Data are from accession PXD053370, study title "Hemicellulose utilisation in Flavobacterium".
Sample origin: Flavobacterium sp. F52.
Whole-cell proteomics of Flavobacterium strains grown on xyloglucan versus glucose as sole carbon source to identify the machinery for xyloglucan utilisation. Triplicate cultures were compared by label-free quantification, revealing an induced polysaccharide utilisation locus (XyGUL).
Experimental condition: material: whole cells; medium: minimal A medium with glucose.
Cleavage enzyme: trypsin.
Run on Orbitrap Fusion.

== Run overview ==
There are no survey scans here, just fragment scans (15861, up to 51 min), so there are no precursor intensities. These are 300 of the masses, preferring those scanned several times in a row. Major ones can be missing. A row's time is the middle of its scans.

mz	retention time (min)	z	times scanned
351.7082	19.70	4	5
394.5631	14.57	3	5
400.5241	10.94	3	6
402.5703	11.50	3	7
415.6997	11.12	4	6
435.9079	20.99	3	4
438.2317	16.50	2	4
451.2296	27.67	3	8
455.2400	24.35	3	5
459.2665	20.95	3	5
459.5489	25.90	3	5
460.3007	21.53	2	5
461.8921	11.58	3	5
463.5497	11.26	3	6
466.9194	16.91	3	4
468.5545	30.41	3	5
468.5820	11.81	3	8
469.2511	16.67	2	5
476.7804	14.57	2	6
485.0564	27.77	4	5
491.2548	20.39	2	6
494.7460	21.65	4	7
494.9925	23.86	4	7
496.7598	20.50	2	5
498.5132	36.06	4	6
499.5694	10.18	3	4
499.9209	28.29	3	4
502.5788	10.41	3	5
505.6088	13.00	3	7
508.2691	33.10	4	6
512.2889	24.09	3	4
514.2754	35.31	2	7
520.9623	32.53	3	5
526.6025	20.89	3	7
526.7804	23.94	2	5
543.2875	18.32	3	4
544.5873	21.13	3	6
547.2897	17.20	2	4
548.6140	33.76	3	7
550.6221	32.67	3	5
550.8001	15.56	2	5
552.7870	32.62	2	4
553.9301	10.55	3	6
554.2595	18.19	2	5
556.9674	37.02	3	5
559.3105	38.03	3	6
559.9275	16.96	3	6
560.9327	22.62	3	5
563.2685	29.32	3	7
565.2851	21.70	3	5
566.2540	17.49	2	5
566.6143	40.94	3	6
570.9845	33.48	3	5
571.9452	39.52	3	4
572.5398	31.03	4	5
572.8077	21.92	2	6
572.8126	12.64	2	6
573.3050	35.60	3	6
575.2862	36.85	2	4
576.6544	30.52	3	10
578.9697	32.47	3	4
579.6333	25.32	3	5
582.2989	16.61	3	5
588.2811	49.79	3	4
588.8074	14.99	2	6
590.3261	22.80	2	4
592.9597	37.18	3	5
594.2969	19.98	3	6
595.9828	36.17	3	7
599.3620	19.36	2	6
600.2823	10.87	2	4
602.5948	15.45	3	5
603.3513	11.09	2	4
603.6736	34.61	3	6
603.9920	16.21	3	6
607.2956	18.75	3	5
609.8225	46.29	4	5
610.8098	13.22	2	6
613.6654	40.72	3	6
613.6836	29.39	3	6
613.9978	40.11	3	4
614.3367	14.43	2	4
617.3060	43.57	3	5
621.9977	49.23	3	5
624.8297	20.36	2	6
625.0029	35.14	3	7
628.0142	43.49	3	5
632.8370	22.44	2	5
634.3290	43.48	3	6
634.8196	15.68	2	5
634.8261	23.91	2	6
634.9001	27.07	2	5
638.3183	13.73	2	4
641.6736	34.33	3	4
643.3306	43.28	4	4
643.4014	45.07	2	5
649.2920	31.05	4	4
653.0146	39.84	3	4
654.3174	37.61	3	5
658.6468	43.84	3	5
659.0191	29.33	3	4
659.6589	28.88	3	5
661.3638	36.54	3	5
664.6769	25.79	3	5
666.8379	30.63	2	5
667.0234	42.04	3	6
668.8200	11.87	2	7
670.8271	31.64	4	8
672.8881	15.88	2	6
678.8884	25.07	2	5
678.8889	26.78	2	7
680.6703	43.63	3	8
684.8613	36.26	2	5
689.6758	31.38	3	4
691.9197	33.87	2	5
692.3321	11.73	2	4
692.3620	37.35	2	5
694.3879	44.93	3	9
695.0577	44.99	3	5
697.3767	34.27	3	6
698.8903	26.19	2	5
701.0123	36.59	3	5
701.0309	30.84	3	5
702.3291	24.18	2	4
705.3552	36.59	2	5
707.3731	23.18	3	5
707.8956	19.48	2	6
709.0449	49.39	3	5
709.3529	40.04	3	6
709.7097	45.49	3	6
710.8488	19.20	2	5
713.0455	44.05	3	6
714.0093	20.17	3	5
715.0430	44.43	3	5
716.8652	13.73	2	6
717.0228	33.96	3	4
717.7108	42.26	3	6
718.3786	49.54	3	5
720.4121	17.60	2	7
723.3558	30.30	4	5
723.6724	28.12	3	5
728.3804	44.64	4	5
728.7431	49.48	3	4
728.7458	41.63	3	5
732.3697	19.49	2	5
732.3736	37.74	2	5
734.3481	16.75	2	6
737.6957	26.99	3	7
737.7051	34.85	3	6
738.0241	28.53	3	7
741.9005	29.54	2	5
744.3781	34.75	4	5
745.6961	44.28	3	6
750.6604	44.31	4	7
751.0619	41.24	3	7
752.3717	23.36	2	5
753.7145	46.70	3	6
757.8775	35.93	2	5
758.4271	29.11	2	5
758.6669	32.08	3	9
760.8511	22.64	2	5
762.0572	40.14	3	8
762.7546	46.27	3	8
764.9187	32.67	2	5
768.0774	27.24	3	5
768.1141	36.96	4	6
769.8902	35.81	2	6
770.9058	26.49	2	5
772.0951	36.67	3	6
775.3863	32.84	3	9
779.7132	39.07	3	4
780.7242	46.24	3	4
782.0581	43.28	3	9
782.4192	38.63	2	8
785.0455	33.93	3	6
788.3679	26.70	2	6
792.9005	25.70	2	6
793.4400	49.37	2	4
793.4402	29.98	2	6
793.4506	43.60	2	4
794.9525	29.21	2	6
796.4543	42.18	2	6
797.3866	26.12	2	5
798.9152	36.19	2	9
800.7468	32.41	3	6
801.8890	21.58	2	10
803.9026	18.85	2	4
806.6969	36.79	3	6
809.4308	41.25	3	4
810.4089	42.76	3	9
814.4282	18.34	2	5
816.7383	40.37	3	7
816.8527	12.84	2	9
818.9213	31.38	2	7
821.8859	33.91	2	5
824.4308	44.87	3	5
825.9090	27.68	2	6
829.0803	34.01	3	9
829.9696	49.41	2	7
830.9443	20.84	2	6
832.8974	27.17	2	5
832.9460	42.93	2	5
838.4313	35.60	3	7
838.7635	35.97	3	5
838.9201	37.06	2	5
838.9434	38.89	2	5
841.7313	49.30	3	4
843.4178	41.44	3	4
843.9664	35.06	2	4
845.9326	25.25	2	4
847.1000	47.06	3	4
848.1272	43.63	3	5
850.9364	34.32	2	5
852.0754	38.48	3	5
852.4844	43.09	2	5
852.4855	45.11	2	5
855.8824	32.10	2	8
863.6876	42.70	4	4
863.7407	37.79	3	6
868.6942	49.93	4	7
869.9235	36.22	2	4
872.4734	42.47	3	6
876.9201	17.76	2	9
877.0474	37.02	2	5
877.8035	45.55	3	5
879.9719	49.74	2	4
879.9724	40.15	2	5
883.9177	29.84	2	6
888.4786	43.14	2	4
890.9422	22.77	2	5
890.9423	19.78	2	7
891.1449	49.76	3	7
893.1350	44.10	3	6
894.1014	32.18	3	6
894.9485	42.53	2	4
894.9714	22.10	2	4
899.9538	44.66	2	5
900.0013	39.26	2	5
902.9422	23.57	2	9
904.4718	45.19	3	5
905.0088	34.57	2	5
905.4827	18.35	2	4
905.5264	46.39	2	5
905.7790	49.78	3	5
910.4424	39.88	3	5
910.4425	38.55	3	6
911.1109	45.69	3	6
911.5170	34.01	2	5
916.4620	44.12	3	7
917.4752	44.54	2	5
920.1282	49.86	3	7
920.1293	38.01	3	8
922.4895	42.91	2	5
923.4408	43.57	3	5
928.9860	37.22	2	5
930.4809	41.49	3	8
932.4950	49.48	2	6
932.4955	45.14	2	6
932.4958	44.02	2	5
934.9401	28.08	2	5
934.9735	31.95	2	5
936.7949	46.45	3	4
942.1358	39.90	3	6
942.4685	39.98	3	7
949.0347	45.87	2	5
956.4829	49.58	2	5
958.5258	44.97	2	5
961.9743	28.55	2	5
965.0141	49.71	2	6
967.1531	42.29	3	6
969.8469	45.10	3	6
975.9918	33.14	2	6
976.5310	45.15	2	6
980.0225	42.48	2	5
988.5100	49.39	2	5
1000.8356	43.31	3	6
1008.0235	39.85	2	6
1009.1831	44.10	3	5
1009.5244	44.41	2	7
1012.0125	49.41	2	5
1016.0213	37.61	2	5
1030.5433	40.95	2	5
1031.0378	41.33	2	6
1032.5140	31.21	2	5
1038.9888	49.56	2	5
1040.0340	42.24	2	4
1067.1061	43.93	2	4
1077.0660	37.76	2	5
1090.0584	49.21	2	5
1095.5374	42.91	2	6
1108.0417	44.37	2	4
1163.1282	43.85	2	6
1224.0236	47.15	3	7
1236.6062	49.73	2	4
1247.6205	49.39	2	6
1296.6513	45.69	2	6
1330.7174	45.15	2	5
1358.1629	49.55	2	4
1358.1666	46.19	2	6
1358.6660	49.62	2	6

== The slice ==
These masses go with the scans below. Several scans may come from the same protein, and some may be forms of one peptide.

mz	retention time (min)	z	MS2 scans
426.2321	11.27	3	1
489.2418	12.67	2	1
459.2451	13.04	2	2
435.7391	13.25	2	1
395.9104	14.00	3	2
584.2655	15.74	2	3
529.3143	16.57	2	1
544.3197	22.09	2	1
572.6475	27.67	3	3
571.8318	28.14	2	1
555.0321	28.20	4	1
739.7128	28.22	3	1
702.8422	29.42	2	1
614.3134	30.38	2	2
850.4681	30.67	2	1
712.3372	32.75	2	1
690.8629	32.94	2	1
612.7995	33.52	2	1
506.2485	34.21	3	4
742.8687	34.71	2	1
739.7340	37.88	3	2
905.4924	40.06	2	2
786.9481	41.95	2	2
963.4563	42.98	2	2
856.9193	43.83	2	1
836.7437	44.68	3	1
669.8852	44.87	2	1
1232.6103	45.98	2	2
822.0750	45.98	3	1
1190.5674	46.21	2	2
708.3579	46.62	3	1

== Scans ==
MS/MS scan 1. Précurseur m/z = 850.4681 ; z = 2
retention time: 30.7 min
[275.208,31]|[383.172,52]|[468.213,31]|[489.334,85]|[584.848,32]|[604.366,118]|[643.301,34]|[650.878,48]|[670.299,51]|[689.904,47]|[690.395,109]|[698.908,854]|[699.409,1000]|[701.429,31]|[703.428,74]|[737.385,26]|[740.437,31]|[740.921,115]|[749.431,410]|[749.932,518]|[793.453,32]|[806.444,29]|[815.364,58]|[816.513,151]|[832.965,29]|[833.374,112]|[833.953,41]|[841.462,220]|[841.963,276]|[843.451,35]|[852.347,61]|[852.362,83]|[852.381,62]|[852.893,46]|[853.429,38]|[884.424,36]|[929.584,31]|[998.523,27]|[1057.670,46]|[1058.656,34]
Labelled peaks: y12++ iso1 699.409, y12++ 698.908, y13++ iso1 749.932, y13++ 749.431, precursor-NH3++ 841.963, precursor-H2O++ 841.462, y7 816.513, y5 604.366, y13-NH3++ 740.921, y12-NH3++ 690.395, y4 489.334, y6 703.428, b4-H2O 383.172, y12-H2O++ 689.904, y9 1057.670, b8 884.424, y10-NH3++ 584.848, y8 929.584, y2 275.208, y13-H2O++ 740.437, int(PNQQ) 468.213, y14-NH3++ 806.444
First choice: AMTPNQQLLVDTIKK
ID confidence: 99%

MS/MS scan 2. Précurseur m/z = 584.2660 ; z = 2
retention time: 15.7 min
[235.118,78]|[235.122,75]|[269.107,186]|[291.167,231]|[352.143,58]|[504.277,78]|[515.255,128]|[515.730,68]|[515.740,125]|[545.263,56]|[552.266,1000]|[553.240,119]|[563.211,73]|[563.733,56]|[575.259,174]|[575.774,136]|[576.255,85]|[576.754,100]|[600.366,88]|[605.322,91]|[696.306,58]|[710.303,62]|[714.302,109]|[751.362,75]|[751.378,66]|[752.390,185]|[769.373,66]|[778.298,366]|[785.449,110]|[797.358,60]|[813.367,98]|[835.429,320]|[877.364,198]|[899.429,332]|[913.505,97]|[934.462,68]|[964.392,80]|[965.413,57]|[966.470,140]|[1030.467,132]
Labelled peaks: precursor-CH4SO++ 552.266, b6 778.298, y8 899.429, y8-CH4SO 835.429, y3 291.167, b7 877.364, b2 269.107, y7 752.390, precursor-H2O++ 575.259, y9-CH4SO 966.470, y9 1030.467, y9++ 515.740, b6-CH4SO 714.302, b7-CH4SO 813.367, y6 605.322, b8 964.392, y5 504.277, b4 563.211, b3-CH4SO 352.143
First choice: HMM[+15.9949]FTNVSGK
ID confidence: 99%
Source protein: Protein YceI (yceI_1, A0AAC9GH56, Flavobacterium anhuiense)

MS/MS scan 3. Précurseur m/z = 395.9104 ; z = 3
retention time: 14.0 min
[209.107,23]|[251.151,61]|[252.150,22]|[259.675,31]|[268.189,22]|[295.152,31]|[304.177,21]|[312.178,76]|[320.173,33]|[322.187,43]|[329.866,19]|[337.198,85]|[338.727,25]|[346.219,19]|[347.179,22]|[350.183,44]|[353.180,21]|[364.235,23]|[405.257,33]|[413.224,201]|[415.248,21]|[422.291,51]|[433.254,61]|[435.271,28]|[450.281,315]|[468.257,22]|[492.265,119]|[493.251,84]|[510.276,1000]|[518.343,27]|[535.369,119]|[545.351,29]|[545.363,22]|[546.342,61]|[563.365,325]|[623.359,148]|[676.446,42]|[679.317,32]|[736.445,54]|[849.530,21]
Labelled peaks: y4 510.276, b5 563.365, b4 450.281, y3 413.224, y5 623.359, a5 535.369, y4-H2O 492.265, b3 337.198, y4-NH3 493.251, y2 312.178, b4-NH3 433.254, b5-NH3 546.342, int(HL) 251.151, y6 736.445, int(AHL) 322.187, b6 676.446, b3-NH3 320.173, y2-NH3 295.152, b5-H2O 545.351, int(AHLI) 435.271, b6++ 338.727, int(HLI) 364.235, y7 849.530
First choice: KAHLILPTHR
ID confidence: 99%
Source protein: Adenylosuccinate synthetase (purA, A0A444VXY7, Flavobacterium anhuiense)

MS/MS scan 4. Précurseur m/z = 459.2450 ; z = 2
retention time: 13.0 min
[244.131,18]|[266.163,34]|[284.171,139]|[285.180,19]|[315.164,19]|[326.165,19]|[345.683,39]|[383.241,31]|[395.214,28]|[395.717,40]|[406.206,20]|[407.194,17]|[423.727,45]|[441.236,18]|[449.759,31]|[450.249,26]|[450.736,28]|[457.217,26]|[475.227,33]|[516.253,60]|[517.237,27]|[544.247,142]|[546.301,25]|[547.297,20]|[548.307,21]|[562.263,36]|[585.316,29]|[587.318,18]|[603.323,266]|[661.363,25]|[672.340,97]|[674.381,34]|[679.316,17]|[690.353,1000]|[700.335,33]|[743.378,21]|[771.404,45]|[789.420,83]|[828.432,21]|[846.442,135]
Labelled peaks: y6 690.353, y5 603.323, y2 284.171, y8 846.442, y6-H2O 672.340, y7 789.420, y7-H2O 771.404, y8++ 423.727, y6++ 345.683, y3 383.241, y7++ 395.214, precursor-NH3++ 450.736, b6-H2O 517.237, int(GYVH) 457.217, y4 546.301, y8-H2O 828.432, b4 315.164, int(GVS) 244.131, int(VSGY) 407.194
First choice: AGVSGYVHK
ID confidence: 99%
Source protein: Transcriptional regulator (BB050_00821, A0A1G5KC42, Flavobacterium anhuiense)

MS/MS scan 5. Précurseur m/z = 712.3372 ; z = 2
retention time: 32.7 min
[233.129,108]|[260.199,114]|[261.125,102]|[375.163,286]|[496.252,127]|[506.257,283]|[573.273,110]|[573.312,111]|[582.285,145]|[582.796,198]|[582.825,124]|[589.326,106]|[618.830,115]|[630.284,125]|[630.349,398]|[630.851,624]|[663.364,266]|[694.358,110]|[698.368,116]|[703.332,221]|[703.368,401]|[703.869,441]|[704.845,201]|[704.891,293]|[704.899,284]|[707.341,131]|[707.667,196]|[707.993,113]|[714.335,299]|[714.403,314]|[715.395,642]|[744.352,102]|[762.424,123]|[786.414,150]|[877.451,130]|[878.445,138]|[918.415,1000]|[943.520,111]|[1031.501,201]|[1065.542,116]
Labelled peaks: y8 918.415, b4-H2O 375.163, b5 506.257, precursor-H2O++ 703.332, y9 1031.501, y6 744.352
First choice: TGSFISSTFYGEK
ID confidence: 90%
Source protein: Type I phosphodiesterase/nucleotide pyrophosphatase (NU08_0001, A0A444W444, Flavobacterium anhuiense)

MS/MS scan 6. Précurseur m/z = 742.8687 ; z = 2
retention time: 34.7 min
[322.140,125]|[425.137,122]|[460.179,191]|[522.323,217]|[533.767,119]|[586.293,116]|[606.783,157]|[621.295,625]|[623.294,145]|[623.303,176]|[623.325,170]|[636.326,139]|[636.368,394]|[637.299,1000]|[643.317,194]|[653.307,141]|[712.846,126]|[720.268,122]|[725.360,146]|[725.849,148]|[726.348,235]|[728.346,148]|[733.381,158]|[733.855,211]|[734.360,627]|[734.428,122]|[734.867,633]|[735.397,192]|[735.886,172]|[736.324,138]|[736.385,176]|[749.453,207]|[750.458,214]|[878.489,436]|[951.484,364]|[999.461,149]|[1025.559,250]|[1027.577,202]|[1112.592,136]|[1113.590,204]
Labelled peaks: precursor-NH3++ iso1 734.867, precursor-NH3++ 734.360, y7 878.489, y5 636.368, y8 1025.559, y4 522.323, precursor-H2O++ 733.855, y6 749.453, b5 460.179, y9 1112.592
First choice: GSNNSFEINYVIK
ID confidence: 99%
Source protein: Adhesin domain-containing protein (BB050_03644, A0AAC9GKZ7, Flavobacterium anhuiense)

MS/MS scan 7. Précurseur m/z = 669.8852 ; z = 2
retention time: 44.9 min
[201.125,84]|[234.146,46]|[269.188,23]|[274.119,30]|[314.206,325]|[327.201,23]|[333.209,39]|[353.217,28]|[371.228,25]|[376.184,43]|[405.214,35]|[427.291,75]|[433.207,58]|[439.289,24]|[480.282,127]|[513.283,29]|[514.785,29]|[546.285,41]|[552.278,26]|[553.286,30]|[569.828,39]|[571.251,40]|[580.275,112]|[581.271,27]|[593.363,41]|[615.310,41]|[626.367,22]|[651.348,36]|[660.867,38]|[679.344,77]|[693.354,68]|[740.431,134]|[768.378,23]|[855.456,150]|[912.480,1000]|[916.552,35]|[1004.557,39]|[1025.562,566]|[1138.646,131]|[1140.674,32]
Labelled peaks: y8 912.480, y9 1025.562, b3 314.206, y7 855.456, y6 740.431, y10 1138.646, y4 480.282, b2 201.125, b4 427.291, int(IGDF) 433.207, y2 234.146, int(DFL) 376.184, y5 593.363, y3 333.209, y10++ 569.828, y9++ 513.283, y11++ 626.367
First choice: SLLIGDFLFVSK
ID confidence: 99%
Source protein: Signal peptidase I (lepB, A0AAC9D2T8, Flavobacterium anhuiense)

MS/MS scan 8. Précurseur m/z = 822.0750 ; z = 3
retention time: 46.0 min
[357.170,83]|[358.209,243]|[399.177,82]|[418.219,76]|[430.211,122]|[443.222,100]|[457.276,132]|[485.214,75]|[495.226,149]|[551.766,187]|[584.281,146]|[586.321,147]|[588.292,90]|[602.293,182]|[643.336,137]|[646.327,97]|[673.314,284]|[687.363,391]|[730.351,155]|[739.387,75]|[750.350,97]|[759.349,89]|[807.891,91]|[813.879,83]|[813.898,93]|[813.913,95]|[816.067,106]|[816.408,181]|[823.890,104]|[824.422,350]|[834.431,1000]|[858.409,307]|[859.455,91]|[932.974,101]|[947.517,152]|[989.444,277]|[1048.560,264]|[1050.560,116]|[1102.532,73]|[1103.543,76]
Labelled peaks: y8 834.431, y7 687.363, b7 858.409, b8 989.444, y10 1048.560, y4 358.209, b5 602.293, precursor-NH3+++ 816.408, b6 730.351, y9 947.517, y6 586.321, b5-H2O 584.281, y5 457.276, precursor-H2O+++ 816.067, int(QSVQ) 443.222, y13++ 646.327, b9 iso1 1103.543, b4-H2O 485.214, b9 1102.532
First choice: WTQSVQQMIADGATLFTEVGPGK
ID confidence: 99%
Source protein: Malonyl CoA-acyl carrier protein transacylase (SAMN02927916_0158, A0ABY0M543, Flavobacterium anhuiense)

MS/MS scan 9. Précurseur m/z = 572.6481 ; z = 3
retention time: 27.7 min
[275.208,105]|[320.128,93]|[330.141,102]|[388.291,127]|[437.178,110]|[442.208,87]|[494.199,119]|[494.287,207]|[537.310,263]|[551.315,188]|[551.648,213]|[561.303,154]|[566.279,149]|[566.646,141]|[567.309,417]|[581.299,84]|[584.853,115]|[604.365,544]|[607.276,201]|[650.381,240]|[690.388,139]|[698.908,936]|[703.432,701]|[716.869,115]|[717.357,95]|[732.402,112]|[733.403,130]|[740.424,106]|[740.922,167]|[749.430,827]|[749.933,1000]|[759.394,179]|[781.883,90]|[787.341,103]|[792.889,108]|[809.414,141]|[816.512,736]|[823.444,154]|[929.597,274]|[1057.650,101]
Against scan 1, the neutral mass is about 16.00 Da heavier. The peaks in common include that scan's y2, y5, y6, y7, y8, y9, y12++ and y13++.
Labelled peaks: y13++ iso1 749.933, y12++ 698.908, y13++ 749.430, y7 816.512, y6 703.432, y5 604.365, y8 929.597, y11++ 650.381, precursor-CH4SO+++ iso1 551.648, precursor-CH4SO+++ 551.315, y13-NH3++ 740.922, precursor-H2O+++ 566.646, y12-NH3++ 690.388, y3 388.291, y10-NH3++ 584.853, y13-H2O++ 740.424, y2 275.208, b7 787.341, y9 1057.650, b3 320.128, int(PNQQL) 581.299
First choice: AM[+15.9949]TPNQQLLVDTIKK
ID confidence: 99%

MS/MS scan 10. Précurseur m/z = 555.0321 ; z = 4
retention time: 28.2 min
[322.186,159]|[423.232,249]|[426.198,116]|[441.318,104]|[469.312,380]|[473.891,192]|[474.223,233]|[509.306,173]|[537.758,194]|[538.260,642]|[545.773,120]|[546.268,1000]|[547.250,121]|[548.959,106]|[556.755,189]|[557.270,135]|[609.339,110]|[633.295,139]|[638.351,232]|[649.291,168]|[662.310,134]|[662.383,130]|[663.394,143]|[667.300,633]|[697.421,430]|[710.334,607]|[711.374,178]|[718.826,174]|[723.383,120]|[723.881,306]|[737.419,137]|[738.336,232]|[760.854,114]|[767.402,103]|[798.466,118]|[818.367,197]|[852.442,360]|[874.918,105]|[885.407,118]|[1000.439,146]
Labelled peaks: y4 538.260, y5 667.300, y12++ 710.334, b6 697.421, b4 469.312, y3 423.232, y12+++ iso1 474.223, y6 738.336, y14++ 818.367, y12+++ 473.891, y5-H2O 649.291, y2 322.186, y8 1000.439, y10++ 633.295, b7 798.466, y7 885.407, y13++ 760.854, y15++ 874.918, a4 441.318, b14-NH3++ 767.402
First choice: KINILDTPGHKDFAEDTFR
ID confidence: 90%
Source protein: Peptide chain release factor 3 (prfC, A0ABY0M6B8, Flavobacterium anhuiense)

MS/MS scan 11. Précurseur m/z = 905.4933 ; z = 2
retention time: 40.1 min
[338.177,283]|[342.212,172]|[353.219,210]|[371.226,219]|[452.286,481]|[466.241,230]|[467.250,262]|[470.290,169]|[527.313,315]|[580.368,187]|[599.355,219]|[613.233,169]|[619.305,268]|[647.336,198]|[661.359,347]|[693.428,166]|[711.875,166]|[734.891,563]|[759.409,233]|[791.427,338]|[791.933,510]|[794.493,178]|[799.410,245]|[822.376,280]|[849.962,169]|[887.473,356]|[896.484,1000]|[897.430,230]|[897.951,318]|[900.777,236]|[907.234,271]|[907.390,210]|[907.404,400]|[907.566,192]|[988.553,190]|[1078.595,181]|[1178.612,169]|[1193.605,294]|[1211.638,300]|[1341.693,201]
Labelled peaks: precursor-NH3++ 896.484, b5-H2O 452.286, y5-NH3 661.359, b6 527.313, y9 1211.638, y9-H2O 1193.605, y2 338.177, y3 466.241, b4 371.226, b4-H2O 353.219, b5 470.290, b8-H2O 693.428
First choice: VIGTVGALQYEVIQYR selected as M+1
ID confidence: 50%
Source protein: Peptide chain release factor 3 (prfC, A0ABY0M6B8, Flavobacterium anhuiense), if the peptide is right

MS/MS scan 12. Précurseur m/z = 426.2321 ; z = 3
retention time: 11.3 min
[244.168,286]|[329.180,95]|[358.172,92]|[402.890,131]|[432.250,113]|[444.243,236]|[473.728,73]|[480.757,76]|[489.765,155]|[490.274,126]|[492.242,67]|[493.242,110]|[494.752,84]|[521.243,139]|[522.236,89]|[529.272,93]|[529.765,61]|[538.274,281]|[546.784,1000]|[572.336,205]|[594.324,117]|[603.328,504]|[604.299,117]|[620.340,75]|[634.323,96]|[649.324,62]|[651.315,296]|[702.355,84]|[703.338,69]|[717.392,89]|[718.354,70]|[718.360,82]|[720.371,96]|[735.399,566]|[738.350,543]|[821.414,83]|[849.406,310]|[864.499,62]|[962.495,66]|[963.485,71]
Labelled peaks: y9++ 546.784, y6 735.399, y10++ 603.328, y9-NH3++ 538.274, y4 444.243, y5 572.336, y8++ 489.765, y10-H2O++ 594.324, y7++ 432.250, int(KAE) 329.180, int(NDK) 358.172, y6-H2O 717.392, y8-H2O++ 480.757, int(YKAE) 492.242
First choice: ALNDKYKAEPK
ID confidence: 99%
Source protein: Outer membrane protein (NU08_0593, A0A444W1T4, Flavobacterium anhuiense)

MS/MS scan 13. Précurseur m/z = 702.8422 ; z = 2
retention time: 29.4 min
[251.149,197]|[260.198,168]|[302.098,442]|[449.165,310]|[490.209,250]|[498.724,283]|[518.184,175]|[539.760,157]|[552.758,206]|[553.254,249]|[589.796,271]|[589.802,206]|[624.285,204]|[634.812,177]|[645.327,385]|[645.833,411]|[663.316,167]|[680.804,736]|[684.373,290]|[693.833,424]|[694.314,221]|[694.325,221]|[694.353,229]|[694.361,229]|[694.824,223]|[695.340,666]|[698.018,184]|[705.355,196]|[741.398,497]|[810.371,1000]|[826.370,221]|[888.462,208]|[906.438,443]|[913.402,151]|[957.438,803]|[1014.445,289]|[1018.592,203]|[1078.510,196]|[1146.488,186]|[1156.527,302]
Labelled peaks: precursor-H2O++ 693.833, y10++ iso1 645.833, y10++ 645.327, b8 1014.445, b8-H2O++ 498.724, precursor-NH3++ iso1 694.824, precursor-NH3++ 694.325, b6 826.370, y2 260.198, b5 663.316, b7 913.402
First choice: DRDYLYSTMIK
ID confidence: 99%
Source protein: Metal dependent phosphohydrolase (NU08_0153, A0A444W4S9, Flavobacterium anhuiense)

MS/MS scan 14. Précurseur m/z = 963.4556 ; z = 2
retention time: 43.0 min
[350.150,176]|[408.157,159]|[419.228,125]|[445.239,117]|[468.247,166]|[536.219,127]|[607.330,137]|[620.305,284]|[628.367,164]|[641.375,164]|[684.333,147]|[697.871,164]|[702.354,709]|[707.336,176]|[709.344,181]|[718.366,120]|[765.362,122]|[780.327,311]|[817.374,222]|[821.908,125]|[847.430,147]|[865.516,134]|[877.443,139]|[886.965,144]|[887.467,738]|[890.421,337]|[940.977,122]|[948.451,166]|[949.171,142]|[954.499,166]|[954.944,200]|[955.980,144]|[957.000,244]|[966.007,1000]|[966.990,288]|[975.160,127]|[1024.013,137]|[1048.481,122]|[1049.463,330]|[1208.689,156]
Labelled peaks: y6 702.354, y9 1049.463, b5 620.305, y7 817.374, precursor-NH3++ 954.944, b6 707.336, b8 877.443, y4 419.228
First choice: FPVEFSGIMTDPWGNTK
ID confidence: 90%
Source protein: Protein YceI (yceI_1, A0AAC9GH56, Flavobacterium anhuiense)

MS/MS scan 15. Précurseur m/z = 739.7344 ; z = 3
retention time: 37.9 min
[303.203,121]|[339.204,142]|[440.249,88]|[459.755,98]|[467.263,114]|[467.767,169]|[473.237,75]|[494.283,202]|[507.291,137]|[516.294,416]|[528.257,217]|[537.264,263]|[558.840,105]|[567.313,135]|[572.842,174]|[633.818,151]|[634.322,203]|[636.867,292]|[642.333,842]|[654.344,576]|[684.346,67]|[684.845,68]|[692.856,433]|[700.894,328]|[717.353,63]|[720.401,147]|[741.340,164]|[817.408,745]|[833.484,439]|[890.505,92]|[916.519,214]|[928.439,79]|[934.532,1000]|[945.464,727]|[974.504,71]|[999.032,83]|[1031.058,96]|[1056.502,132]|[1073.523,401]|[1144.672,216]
Labelled peaks: b9 934.532, y11++ 642.333, y7 817.408, y8 945.464, y6 654.344, b8 833.484, y12++ 692.856, b10++ 516.294, y9 1073.523, b13++ 700.894, b12++ 636.867, y9++ 537.264, y9-H2O++ 528.257, b11 1144.672, b9-H2O 916.519, y11-NH3++ iso1 634.322, b11++ 572.842, b9++ 467.767, y11-NH3++ 633.818, b7 720.401, int(PIQ) 339.204, b10-H2O++ 507.291, y5 567.313, y9-NH3 1056.502, y3 303.203, int(PIQQ) 467.263, y18++ 1031.058, int(TPIQ) 440.249, b18-NH3++ 999.032, y8-NH3 928.439, y8++ 473.237, y17++ 974.504, y12-NH3++ iso1 684.845, y12-NH3++ 684.346, int(PIQQYS) 717.353
First choice: GVLLEHAITPIQQYSYTVGK
ID confidence: 99%
Source protein: NYN domain protein (BB050_00228, A0AAC9CYJ6, Flavobacterium anhuiense)

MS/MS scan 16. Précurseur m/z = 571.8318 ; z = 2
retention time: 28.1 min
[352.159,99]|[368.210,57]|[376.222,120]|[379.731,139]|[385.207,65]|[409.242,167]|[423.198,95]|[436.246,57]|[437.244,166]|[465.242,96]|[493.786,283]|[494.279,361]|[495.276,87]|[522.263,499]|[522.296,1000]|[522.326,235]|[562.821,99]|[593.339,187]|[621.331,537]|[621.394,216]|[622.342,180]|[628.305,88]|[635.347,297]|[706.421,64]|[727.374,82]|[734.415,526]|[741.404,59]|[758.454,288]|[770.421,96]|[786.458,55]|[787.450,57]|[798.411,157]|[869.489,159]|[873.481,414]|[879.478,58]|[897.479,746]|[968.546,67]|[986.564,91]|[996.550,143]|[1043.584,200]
Labelled peaks: b7 897.479, b5 621.331, b6 734.415, y4 522.326, a5 593.339, y3 409.242, a7 869.489, b8 996.550, int(LYV) 376.222, precursor-H2O++ 562.821, a8 968.546, a6 706.421
First choice: QIHIELYVK
ID confidence: 90%
Source protein: GTPase Era (era, A0A444W111, Flavobacterium anhuiense)

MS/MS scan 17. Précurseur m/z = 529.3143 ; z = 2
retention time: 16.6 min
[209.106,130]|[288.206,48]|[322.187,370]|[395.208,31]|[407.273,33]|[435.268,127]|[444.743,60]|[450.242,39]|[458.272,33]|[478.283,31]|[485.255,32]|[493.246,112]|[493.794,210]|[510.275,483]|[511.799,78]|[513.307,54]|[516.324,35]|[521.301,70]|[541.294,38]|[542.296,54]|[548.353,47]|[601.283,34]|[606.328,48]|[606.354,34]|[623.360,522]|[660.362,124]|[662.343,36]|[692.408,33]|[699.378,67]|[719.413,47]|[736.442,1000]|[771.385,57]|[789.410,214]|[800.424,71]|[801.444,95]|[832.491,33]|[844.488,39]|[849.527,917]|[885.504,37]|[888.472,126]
Compared with scan 3, the neutral mass is about 128.10 Da lighter. Recurring here: scan 3's y4, y5, y6 and y7. Moved by the same mass: that scan's b3 to 209.106 (b2 here), b4 to 322.187 (b3 here), b5 to 435.268 (b4 here), b6 to 548.353 (b5 here).
Labelled peaks: y6 736.442, y7 849.527, y5 623.360, y4 510.275, b3 322.187, y8++ 493.794, b2 209.106, b4 435.268, y4-NH3 493.246, y5-NH3 606.328, b5 548.353, y6-NH3 719.413, a4 407.273, y7-NH3 832.491, y3-H2O 395.208
First choice: AHLILPTHR
ID confidence: 99%
Source protein: Adenylosuccinate synthetase (purA, A0A444VXY7, Flavobacterium anhuiense)

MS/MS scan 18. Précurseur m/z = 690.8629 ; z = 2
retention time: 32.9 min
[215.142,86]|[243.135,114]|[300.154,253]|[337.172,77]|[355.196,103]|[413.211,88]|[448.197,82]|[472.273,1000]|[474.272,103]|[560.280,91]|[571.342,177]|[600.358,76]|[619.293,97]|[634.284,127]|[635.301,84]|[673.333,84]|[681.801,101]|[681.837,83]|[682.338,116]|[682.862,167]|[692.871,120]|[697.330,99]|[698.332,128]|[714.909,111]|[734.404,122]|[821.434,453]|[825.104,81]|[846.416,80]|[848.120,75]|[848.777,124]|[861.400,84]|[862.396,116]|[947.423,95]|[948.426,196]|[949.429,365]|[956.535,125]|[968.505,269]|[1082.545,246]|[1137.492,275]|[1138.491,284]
Labelled peaks: y4 472.273, y7 821.434, y8 968.505, y9 1082.545, y5 571.342, y6 734.404, precursor-NH3++ 682.338, b5 560.280, b4 413.211
First choice: ANINFSYVPVEK
ID confidence: 99%

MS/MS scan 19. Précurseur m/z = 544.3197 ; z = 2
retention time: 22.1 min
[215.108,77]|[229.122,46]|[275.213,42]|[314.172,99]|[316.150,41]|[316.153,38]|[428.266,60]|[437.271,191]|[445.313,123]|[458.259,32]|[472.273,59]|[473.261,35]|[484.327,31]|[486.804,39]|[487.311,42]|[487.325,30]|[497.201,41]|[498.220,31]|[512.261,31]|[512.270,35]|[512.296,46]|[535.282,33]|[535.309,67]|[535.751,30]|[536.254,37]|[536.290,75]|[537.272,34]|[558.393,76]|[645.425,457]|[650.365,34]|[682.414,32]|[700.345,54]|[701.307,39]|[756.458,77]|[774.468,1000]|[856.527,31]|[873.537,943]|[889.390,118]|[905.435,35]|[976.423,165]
Labelled peaks: y7 774.468, y8 873.537, y6 645.425, y8++ 437.271, y4 445.313, b3 314.172, y7-H2O 756.458, y5 558.393, precursor-H2O++ 535.309, y8-H2O++ 428.266, b7 700.345, y9++ iso1 487.311, int(VES) 316.150, y9++ 486.804
First choice: DVVESIGIKK
ID confidence: 99%
Source protein: tRNA modification GTPase MnmE (mnmE, A0ABY0M1H9, Flavobacterium anhuiense)

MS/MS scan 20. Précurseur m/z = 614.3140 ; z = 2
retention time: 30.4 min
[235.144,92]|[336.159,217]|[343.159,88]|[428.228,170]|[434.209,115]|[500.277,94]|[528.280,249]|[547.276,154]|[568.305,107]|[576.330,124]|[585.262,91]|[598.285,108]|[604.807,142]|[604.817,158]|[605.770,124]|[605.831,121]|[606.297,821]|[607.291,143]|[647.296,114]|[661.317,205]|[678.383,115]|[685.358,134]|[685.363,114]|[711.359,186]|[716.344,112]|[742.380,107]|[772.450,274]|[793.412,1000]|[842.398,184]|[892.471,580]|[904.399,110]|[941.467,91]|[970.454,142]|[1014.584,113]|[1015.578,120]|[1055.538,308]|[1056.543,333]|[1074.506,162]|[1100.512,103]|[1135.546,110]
Labelled peaks: y7 793.412, y8 892.471, y9 iso1 1056.543, y9 1055.538, y9++ 528.280, b3 336.159, y6 678.383
First choice: TAYVDTSVLMK
ID confidence: 90%
Source protein: Outer membrane protein (NU08_0593, A0A444W1T4, Flavobacterium anhuiense)

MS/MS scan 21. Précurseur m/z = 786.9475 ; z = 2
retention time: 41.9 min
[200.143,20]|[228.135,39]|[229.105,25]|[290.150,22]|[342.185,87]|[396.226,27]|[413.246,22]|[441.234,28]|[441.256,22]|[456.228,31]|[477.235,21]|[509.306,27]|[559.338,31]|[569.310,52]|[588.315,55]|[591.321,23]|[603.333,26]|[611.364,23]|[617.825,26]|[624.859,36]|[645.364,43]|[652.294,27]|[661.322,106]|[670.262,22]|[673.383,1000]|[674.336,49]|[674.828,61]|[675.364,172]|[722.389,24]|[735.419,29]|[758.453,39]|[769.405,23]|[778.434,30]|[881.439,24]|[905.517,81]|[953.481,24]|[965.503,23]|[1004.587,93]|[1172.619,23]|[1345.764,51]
Labelled peaks: y11++ 673.383, y8 1004.587, int(IPM) 342.185, y7 905.517, b5 569.310, y11 1345.764, y5 645.364, y6 758.453, b2 228.135, y10++ 624.859, b4 456.228, y9++ 559.338, precursor-NH3++ 778.434, int(PMIV) 441.256, y2 290.150, a2 200.143
First choice: NIPMIVFINKLDR
ID confidence: 99%
Source protein: Peptide chain release factor 3 (prfC, A0ABY0M6B8, Flavobacterium anhuiense)

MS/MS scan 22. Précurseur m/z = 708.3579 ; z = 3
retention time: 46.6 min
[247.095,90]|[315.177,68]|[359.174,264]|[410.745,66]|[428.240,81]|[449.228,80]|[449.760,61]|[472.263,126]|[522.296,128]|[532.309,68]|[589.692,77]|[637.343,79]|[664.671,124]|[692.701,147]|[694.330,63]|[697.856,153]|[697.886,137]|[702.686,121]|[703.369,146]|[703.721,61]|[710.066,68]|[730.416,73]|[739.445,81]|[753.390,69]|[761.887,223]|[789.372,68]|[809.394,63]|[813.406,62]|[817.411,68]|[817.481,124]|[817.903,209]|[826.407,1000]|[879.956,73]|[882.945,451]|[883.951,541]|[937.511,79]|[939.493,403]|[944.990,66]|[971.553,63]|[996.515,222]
Labelled peaks: y14++ 826.407, y15++ 882.945, y16++ 939.493, b3 359.174, y13++ 761.887, y17++ 996.515, y14-NH3++ 817.903, y12++ 697.856, b4 472.263, y7 817.481, precursor-NH3+++ 702.686, y9++ 532.309, y14-H2O++ 817.411
First choice: MNLIEQSEDFVSNLLKDK
ID confidence: 90%
Source protein: Metal dependent phosphohydrolase (NU08_0153, A0A444W4S9, Flavobacterium anhuiense)

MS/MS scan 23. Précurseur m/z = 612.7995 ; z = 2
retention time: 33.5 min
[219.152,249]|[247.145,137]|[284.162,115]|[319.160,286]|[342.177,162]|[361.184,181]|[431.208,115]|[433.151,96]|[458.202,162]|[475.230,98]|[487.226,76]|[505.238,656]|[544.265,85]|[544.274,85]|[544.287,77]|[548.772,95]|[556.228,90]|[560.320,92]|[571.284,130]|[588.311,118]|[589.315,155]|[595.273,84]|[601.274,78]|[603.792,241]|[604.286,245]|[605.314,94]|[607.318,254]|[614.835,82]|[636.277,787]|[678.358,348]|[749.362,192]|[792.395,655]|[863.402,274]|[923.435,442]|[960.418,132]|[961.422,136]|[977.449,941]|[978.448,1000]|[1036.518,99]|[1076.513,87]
Labelled peaks: y7 792.395, y8 923.435, y6 678.358, y5 607.318, precursor-NH3++ 604.286, precursor-H2O++ 603.792, y3 361.184, b3-H2O 284.162, y9 1036.518
First choice: STLMNAFVGER
ID confidence: 90%
Source protein: GTPase Era (era, A0A444W111, Flavobacterium anhuiense)
Probably co-isolated: FVNNLMWDGK, charge 2, m/z 612.30; its peaks: b2 247.145, y3 319.160, b4 475.230, y4 505.238, b5 588.311, y5 636.277, y6 749.362, y7 863.402, y8 977.449, y9 1076.513

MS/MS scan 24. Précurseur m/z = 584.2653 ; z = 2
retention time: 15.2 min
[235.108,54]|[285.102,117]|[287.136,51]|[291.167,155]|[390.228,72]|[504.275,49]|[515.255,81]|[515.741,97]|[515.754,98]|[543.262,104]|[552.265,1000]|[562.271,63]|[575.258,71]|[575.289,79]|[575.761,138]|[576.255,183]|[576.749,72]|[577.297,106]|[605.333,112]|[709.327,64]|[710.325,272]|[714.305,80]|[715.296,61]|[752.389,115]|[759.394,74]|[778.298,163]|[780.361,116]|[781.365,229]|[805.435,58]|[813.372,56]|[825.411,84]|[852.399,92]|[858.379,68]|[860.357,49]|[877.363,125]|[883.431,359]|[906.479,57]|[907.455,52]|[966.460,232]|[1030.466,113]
Same precursor as scan 2. A modification may sit on another residue here, which would move the fragments between the two sites. Shared peaks include scan 2's b6, b7, y3, y5, y6, y7, y9 and y9++.
Labelled peaks: precursor-CH4SO++ 552.265, y8 883.431, b6 778.298, y3 291.167, precursor-NH3++ 575.761, b7 877.363, b2 285.102, y7 752.389, y9 1030.466, y6 605.333, y9++ 515.741, b6-CH4SO 714.305, y4 390.228, precursor-H2O++ 575.258, b7-CH4SO 813.372, y5 504.275, b7-NH3 860.357
First choice: HM[+15.9949]MFTNVSGK
ID confidence: 99%
Source protein: Protein YceI (yceI_1, A0AAC9GH56, Flavobacterium anhuiense)

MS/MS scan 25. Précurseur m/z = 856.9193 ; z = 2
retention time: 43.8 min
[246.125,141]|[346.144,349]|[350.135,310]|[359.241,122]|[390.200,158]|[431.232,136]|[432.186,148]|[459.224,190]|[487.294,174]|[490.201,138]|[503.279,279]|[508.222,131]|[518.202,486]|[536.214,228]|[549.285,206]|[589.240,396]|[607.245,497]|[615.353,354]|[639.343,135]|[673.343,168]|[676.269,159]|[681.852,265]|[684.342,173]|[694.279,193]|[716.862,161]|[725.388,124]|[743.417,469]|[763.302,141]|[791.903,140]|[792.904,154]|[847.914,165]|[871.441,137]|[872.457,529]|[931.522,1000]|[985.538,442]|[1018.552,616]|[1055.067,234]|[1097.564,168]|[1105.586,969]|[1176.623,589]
Labelled peaks: nothing assigned
First choice: unidentified
Some peaks fit a peptide that may have been co-isolated: DFSWASSPAFILDGAK, charge 2, m/z 856.42; its peaks: b3 350.135, y4 390.200, y5 503.279, b4 536.214, b6 694.279, y9 931.522, y10 1018.552, y11 1105.586, y12 1176.623

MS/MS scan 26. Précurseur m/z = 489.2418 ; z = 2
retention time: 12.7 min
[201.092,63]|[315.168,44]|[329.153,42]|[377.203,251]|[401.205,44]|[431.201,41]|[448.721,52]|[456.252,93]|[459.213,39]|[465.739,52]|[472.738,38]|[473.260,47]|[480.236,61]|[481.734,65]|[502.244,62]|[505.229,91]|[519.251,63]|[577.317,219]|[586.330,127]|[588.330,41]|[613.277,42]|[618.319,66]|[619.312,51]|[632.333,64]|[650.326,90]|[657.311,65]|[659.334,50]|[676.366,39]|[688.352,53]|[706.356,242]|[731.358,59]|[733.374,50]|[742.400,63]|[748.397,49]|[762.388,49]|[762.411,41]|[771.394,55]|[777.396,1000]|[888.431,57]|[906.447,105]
Labelled peaks: y7 777.396, y3 377.203, y6 706.356, y5 577.317, y8 906.447, precursor-H2O++ 480.236, y8-H2O 888.431, y6-H2O 688.352, y4-NH3 473.260, int(AESL) 401.205
First choice: AEAESLTEK
ID confidence: 99%
Source protein: Histone H1-like protein Hc1 (BB050_03243, A0A1G5JY70, Flavobacterium anhuiense)

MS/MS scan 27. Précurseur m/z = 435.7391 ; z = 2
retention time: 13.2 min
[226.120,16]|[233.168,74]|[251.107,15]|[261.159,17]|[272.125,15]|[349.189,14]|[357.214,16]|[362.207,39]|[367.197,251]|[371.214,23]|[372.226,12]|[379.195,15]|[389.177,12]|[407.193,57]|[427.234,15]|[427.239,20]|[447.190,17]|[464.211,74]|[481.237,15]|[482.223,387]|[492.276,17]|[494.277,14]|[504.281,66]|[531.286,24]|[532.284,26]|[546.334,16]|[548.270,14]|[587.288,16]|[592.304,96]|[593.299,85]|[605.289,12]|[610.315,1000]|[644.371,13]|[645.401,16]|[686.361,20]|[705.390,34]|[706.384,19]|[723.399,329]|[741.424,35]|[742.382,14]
Labelled peaks: y5 610.315, y4 482.223, y6 723.399, y3 367.197, y5-H2O 592.304, y4-H2O 464.211, b4 504.281, int(KDY) 407.193, y6++ 362.207, y6-H2O 705.390, b2 261.159, int(IKD) 357.214, y3-H2O 349.189, b3-NH3 372.226
First choice: FIKDYGK
ID confidence: 99%
Source protein: Outer membrane protein (NU08_0593, A0A444W1T4, Flavobacterium anhuiense)

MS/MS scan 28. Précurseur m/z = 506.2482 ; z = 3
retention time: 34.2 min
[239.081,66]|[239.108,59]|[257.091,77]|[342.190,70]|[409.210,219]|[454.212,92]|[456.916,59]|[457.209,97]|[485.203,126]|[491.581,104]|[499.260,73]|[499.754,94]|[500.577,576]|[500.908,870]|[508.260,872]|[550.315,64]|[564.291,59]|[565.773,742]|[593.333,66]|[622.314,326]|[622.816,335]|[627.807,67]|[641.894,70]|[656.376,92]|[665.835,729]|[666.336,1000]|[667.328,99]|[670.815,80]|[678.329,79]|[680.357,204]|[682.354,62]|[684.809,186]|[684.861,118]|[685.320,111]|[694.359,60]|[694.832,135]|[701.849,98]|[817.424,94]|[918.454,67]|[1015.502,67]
Labelled peaks: y12++ iso1 666.336, y9++ 508.260, precursor-NH3+++ iso1 500.908, y10++ 565.773, y12++ 665.835, precursor-NH3+++ 500.577, y11++ iso1 622.816, y11++ 622.314, y7++ 409.210, y6 680.357, y9-NH3++ 499.754, y7 817.424, y9-H2O++ 499.260, y8 918.454, y9 1015.502, y5 593.333
First choice: WSIDPTHSEIGFK
ID confidence: 99%
Source protein: Protein YceI (yceI_1, A0AAC9GH56, Flavobacterium anhuiense)

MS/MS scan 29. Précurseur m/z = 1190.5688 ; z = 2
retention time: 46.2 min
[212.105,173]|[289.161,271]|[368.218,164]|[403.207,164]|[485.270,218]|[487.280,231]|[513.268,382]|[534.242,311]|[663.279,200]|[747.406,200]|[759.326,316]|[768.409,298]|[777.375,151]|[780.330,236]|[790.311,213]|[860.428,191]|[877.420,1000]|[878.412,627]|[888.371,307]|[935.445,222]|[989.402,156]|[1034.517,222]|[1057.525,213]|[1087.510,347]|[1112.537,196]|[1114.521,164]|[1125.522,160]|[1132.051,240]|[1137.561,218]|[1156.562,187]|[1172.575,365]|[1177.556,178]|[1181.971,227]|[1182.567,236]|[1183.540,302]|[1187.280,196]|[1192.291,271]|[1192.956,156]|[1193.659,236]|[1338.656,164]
Labelled peaks: y7 877.420, b5 513.268, b7 759.326, y4 534.242, b8 888.371, y2 289.161, a5 485.270, y9 1137.561, y5 663.279, y19++ 1112.537, y3 403.207, b13-H2O 1338.656
First choice: GVDQLMDEGVAQLFTLEMNNR
ID confidence: 99%
Source protein: Peptide chain release factor 3 (prfC, A0ABY0M6B8, Flavobacterium anhuiense)

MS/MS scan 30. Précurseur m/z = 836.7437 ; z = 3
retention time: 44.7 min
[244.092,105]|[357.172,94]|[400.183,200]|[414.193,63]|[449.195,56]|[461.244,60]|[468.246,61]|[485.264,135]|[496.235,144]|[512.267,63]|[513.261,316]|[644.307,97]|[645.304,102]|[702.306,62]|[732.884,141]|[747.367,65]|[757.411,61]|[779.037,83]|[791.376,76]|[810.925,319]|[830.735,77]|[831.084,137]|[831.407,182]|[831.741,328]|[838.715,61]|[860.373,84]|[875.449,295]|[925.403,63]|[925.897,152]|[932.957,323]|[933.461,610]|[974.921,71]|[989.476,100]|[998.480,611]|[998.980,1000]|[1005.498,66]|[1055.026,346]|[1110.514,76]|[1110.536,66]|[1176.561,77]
Against scan 29, this peptide measures about 128.09 Da heavier. The peaks in common include that scan's b5. Moved by the same mass, divided by the ion's charge: scan 29's y5 to 791.376 (y6 here), y7 to 1005.498 (y8 here), y19++ to 1176.561 (y20++ here).
Labelled peaks: y17++ iso1 998.980, y17++ 998.480, y16++ iso1 933.461, y18++ 1055.026, y16++ 932.957, y14++ 810.925, b5 513.261, y15++ 875.449, b4 400.183, b5-NH3 496.235, y12++ 732.884, precursor-NH3+++ 831.084, int(DQ) 244.092, y5-NH3 645.304, y17-H2O++ 989.476, b6 644.307, int(DQL) 357.172, precursor-H2O+++ 830.735, y20++ 1176.561, y6 791.376, y8 1005.498, y19-NH3++ 1110.536
First choice: GVDQLMDEGVAQLFTLEMNNRK
ID confidence: 90%
Source protein: Peptide chain release factor 3 (prfC, A0ABY0M6B8, Flavobacterium anhuiense)

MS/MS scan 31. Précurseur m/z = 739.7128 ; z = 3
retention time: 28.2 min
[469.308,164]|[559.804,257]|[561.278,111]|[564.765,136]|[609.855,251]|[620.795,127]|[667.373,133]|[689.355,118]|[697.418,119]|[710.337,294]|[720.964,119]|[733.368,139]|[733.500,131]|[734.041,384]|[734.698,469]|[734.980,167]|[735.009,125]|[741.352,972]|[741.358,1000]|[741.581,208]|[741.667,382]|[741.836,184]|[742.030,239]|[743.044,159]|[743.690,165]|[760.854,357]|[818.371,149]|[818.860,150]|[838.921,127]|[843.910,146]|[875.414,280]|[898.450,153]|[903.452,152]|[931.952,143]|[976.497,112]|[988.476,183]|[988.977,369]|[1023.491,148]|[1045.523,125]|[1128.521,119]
The same neutral mass as scan 10, in a different charge state and at about the same time. Shared peaks include scan 10's b4, b6, y12++, y13++ and y14++.
Labelled peaks: precursor-NH3+++ 734.041, y17++ iso1 988.977, y13++ 760.854, y12++ 710.337, y17++ 988.476, b4 469.308, y14++ 818.371, y9++ 564.765, b6 697.418, y9 1128.521
First choice: KINILDTPGHKDFAEDTFR
ID confidence: 90%
Source protein: Peptide chain release factor 3 (prfC, A0ABY0M6B8, Flavobacterium anhuiense)

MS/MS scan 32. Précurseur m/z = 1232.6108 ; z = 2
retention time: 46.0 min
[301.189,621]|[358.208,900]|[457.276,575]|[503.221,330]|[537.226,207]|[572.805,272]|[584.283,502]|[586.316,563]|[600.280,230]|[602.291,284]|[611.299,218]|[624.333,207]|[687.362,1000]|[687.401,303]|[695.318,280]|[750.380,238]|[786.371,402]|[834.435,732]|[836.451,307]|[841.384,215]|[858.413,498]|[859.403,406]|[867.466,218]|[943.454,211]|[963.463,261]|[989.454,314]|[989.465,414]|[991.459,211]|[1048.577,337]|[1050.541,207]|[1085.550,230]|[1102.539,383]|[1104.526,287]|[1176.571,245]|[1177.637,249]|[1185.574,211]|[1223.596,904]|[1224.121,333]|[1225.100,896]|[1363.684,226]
Same neutral mass as scan 8, at another charge and at about the same time. Shared peaks include scan 8's b8, b9, y4, y5, y6, y7, y8 and y10.
Labelled peaks: y7 687.362, precursor-H2O++ 1223.596, y4 358.208, y8 834.435, y3 301.189, y5 457.276, y6 586.316, b5-H2O 584.283, b7 858.413, b9 1102.539, y10 1048.577, precursor-NH3++ 1224.121, b4 503.221, b8 989.454, b5 602.291, b7-NH3 841.384
First choice: WTQSVQQMIADGATLFTEVGPGK
ID confidence: 99%
Source protein: Malonyl CoA-acyl carrier protein transacylase (SAMN02927916_0158, A0ABY0M543, Flavobacterium anhuiense)

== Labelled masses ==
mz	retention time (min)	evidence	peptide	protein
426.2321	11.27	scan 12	ALNDKYKAEPK	Outer membrane protein (A0A444W1T4)
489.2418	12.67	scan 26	AEAESLTEK	Histone H1-like protein Hc1 (A0A1G5JY70)
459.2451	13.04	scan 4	AGVSGYVHK	Transcriptional regulator (A0A1G5KC42)
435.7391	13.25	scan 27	FIKDYGK	Outer membrane protein (A0A444W1T4)
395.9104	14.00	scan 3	KAHLILPTHR	purA
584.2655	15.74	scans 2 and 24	HMM[+15.9949]FTNVSGK	Protein YceI (A0AAC9GH56)
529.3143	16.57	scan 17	AHLILPTHR	purA
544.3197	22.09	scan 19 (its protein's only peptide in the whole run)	DVVESIGIKK	mnmE (rests on one peptide)
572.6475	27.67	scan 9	AM[+15.9949]TPNQQLLVDTIKK	-
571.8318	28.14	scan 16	QIHIELYVK	era
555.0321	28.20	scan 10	KINILDTPGHKDFAEDTFR	prfC
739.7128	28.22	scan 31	KINILDTPGHKDFAEDTFR	prfC
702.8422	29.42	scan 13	DRDYLYSTMIK	Metal dependent phosphohydrolase (A0A444W4S9)
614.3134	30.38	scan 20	TAYVDTSVLMK	Outer membrane protein (A0A444W1T4)
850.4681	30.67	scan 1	AMTPNQQLLVDTIKK	-
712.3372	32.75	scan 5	TGSFISSTFYGEK	Type I phosphodiesterase/nucleotide pyrophosphatase (A0A444W444)
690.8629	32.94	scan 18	ANINFSYVPVEK	-
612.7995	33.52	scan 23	STLMNAFVGER	era
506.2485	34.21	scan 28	WSIDPTHSEIGFK	Protein YceI (A0AAC9GH56)
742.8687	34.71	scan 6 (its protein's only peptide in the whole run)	GSNNSFEINYVIK	Adhesin domain-containing protein (A0AAC9GKZ7) (rests on one peptide)
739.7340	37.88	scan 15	GVLLEHAITPIQQYSYTVGK	NYN domain protein (A0AAC9CYJ6)
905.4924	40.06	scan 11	VIGTVGALQYEVIQYR selected as M+1 (uncertain)	prfC, if the peptide is right
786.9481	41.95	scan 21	NIPMIVFINKLDR	prfC
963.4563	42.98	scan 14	FPVEFSGIMTDPWGNTK	Protein YceI (A0AAC9GH56)
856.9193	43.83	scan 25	unassigned	-
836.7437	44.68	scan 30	GVDQLMDEGVAQLFTLEMNNRK	prfC
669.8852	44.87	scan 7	SLLIGDFLFVSK	lepB
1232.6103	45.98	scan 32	WTQSVQQMIADGATLFTEVGPGK	Malonyl CoA-acyl carrier protein transacylase (A0ABY0M543)
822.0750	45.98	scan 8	WTQSVQQMIADGATLFTEVGPGK	Malonyl CoA-acyl carrier protein transacylase (A0ABY0M543)
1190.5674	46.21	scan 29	GVDQLMDEGVAQLFTLEMNNR	prfC
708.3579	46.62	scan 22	MNLIEQSEDFVSNLLKDK	Metal dependent phosphohydrolase (A0A444W4S9)

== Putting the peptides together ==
- Scans 2, 14, 24 and 28: 3 peptides of Protein YceI (yceI_1, A0AAC9GH56, Flavobacterium anhuiense). These scans cover residues 6-18, 21-30 and 116-132 of its 177 residues.
- Scans 3 and 17: 2 peptides of Adenylosuccinate synthetase (purA, A0A444VXY7, Flavobacterium anhuiense). These scans cover residues 102-111 of its 423 residues.
- Scans 10, 21, 29, 30 and 31: 4 peptides of Peptide chain release factor 3 (prfC, A0ABY0M6B8, Flavobacterium anhuiense). These scans cover residues 80-98, 131-143 and 413-434 of its 530 residues. Scan 11 may belong here too.
- Scans 12, 20 and 27: 3 peptides of Outer membrane protein (NU08_0593, A0A444W1T4, Flavobacterium anhuiense). These scans cover residues 40-50, 142-148 and 180-190 of its 206 residues.
- Scans 13 and 22: 2 peptides of Metal dependent phosphohydrolase (NU08_0153, A0A444W4S9, Flavobacterium anhuiense). These scans cover residues 1-18 and 344-354 of its 395 residues.
- Scans 16 and 23: 2 peptides of GTPase Era (era, A0A444W111, Flavobacterium anhuiense). These scans cover residues 19-29 and 266-274 of its 293 residues.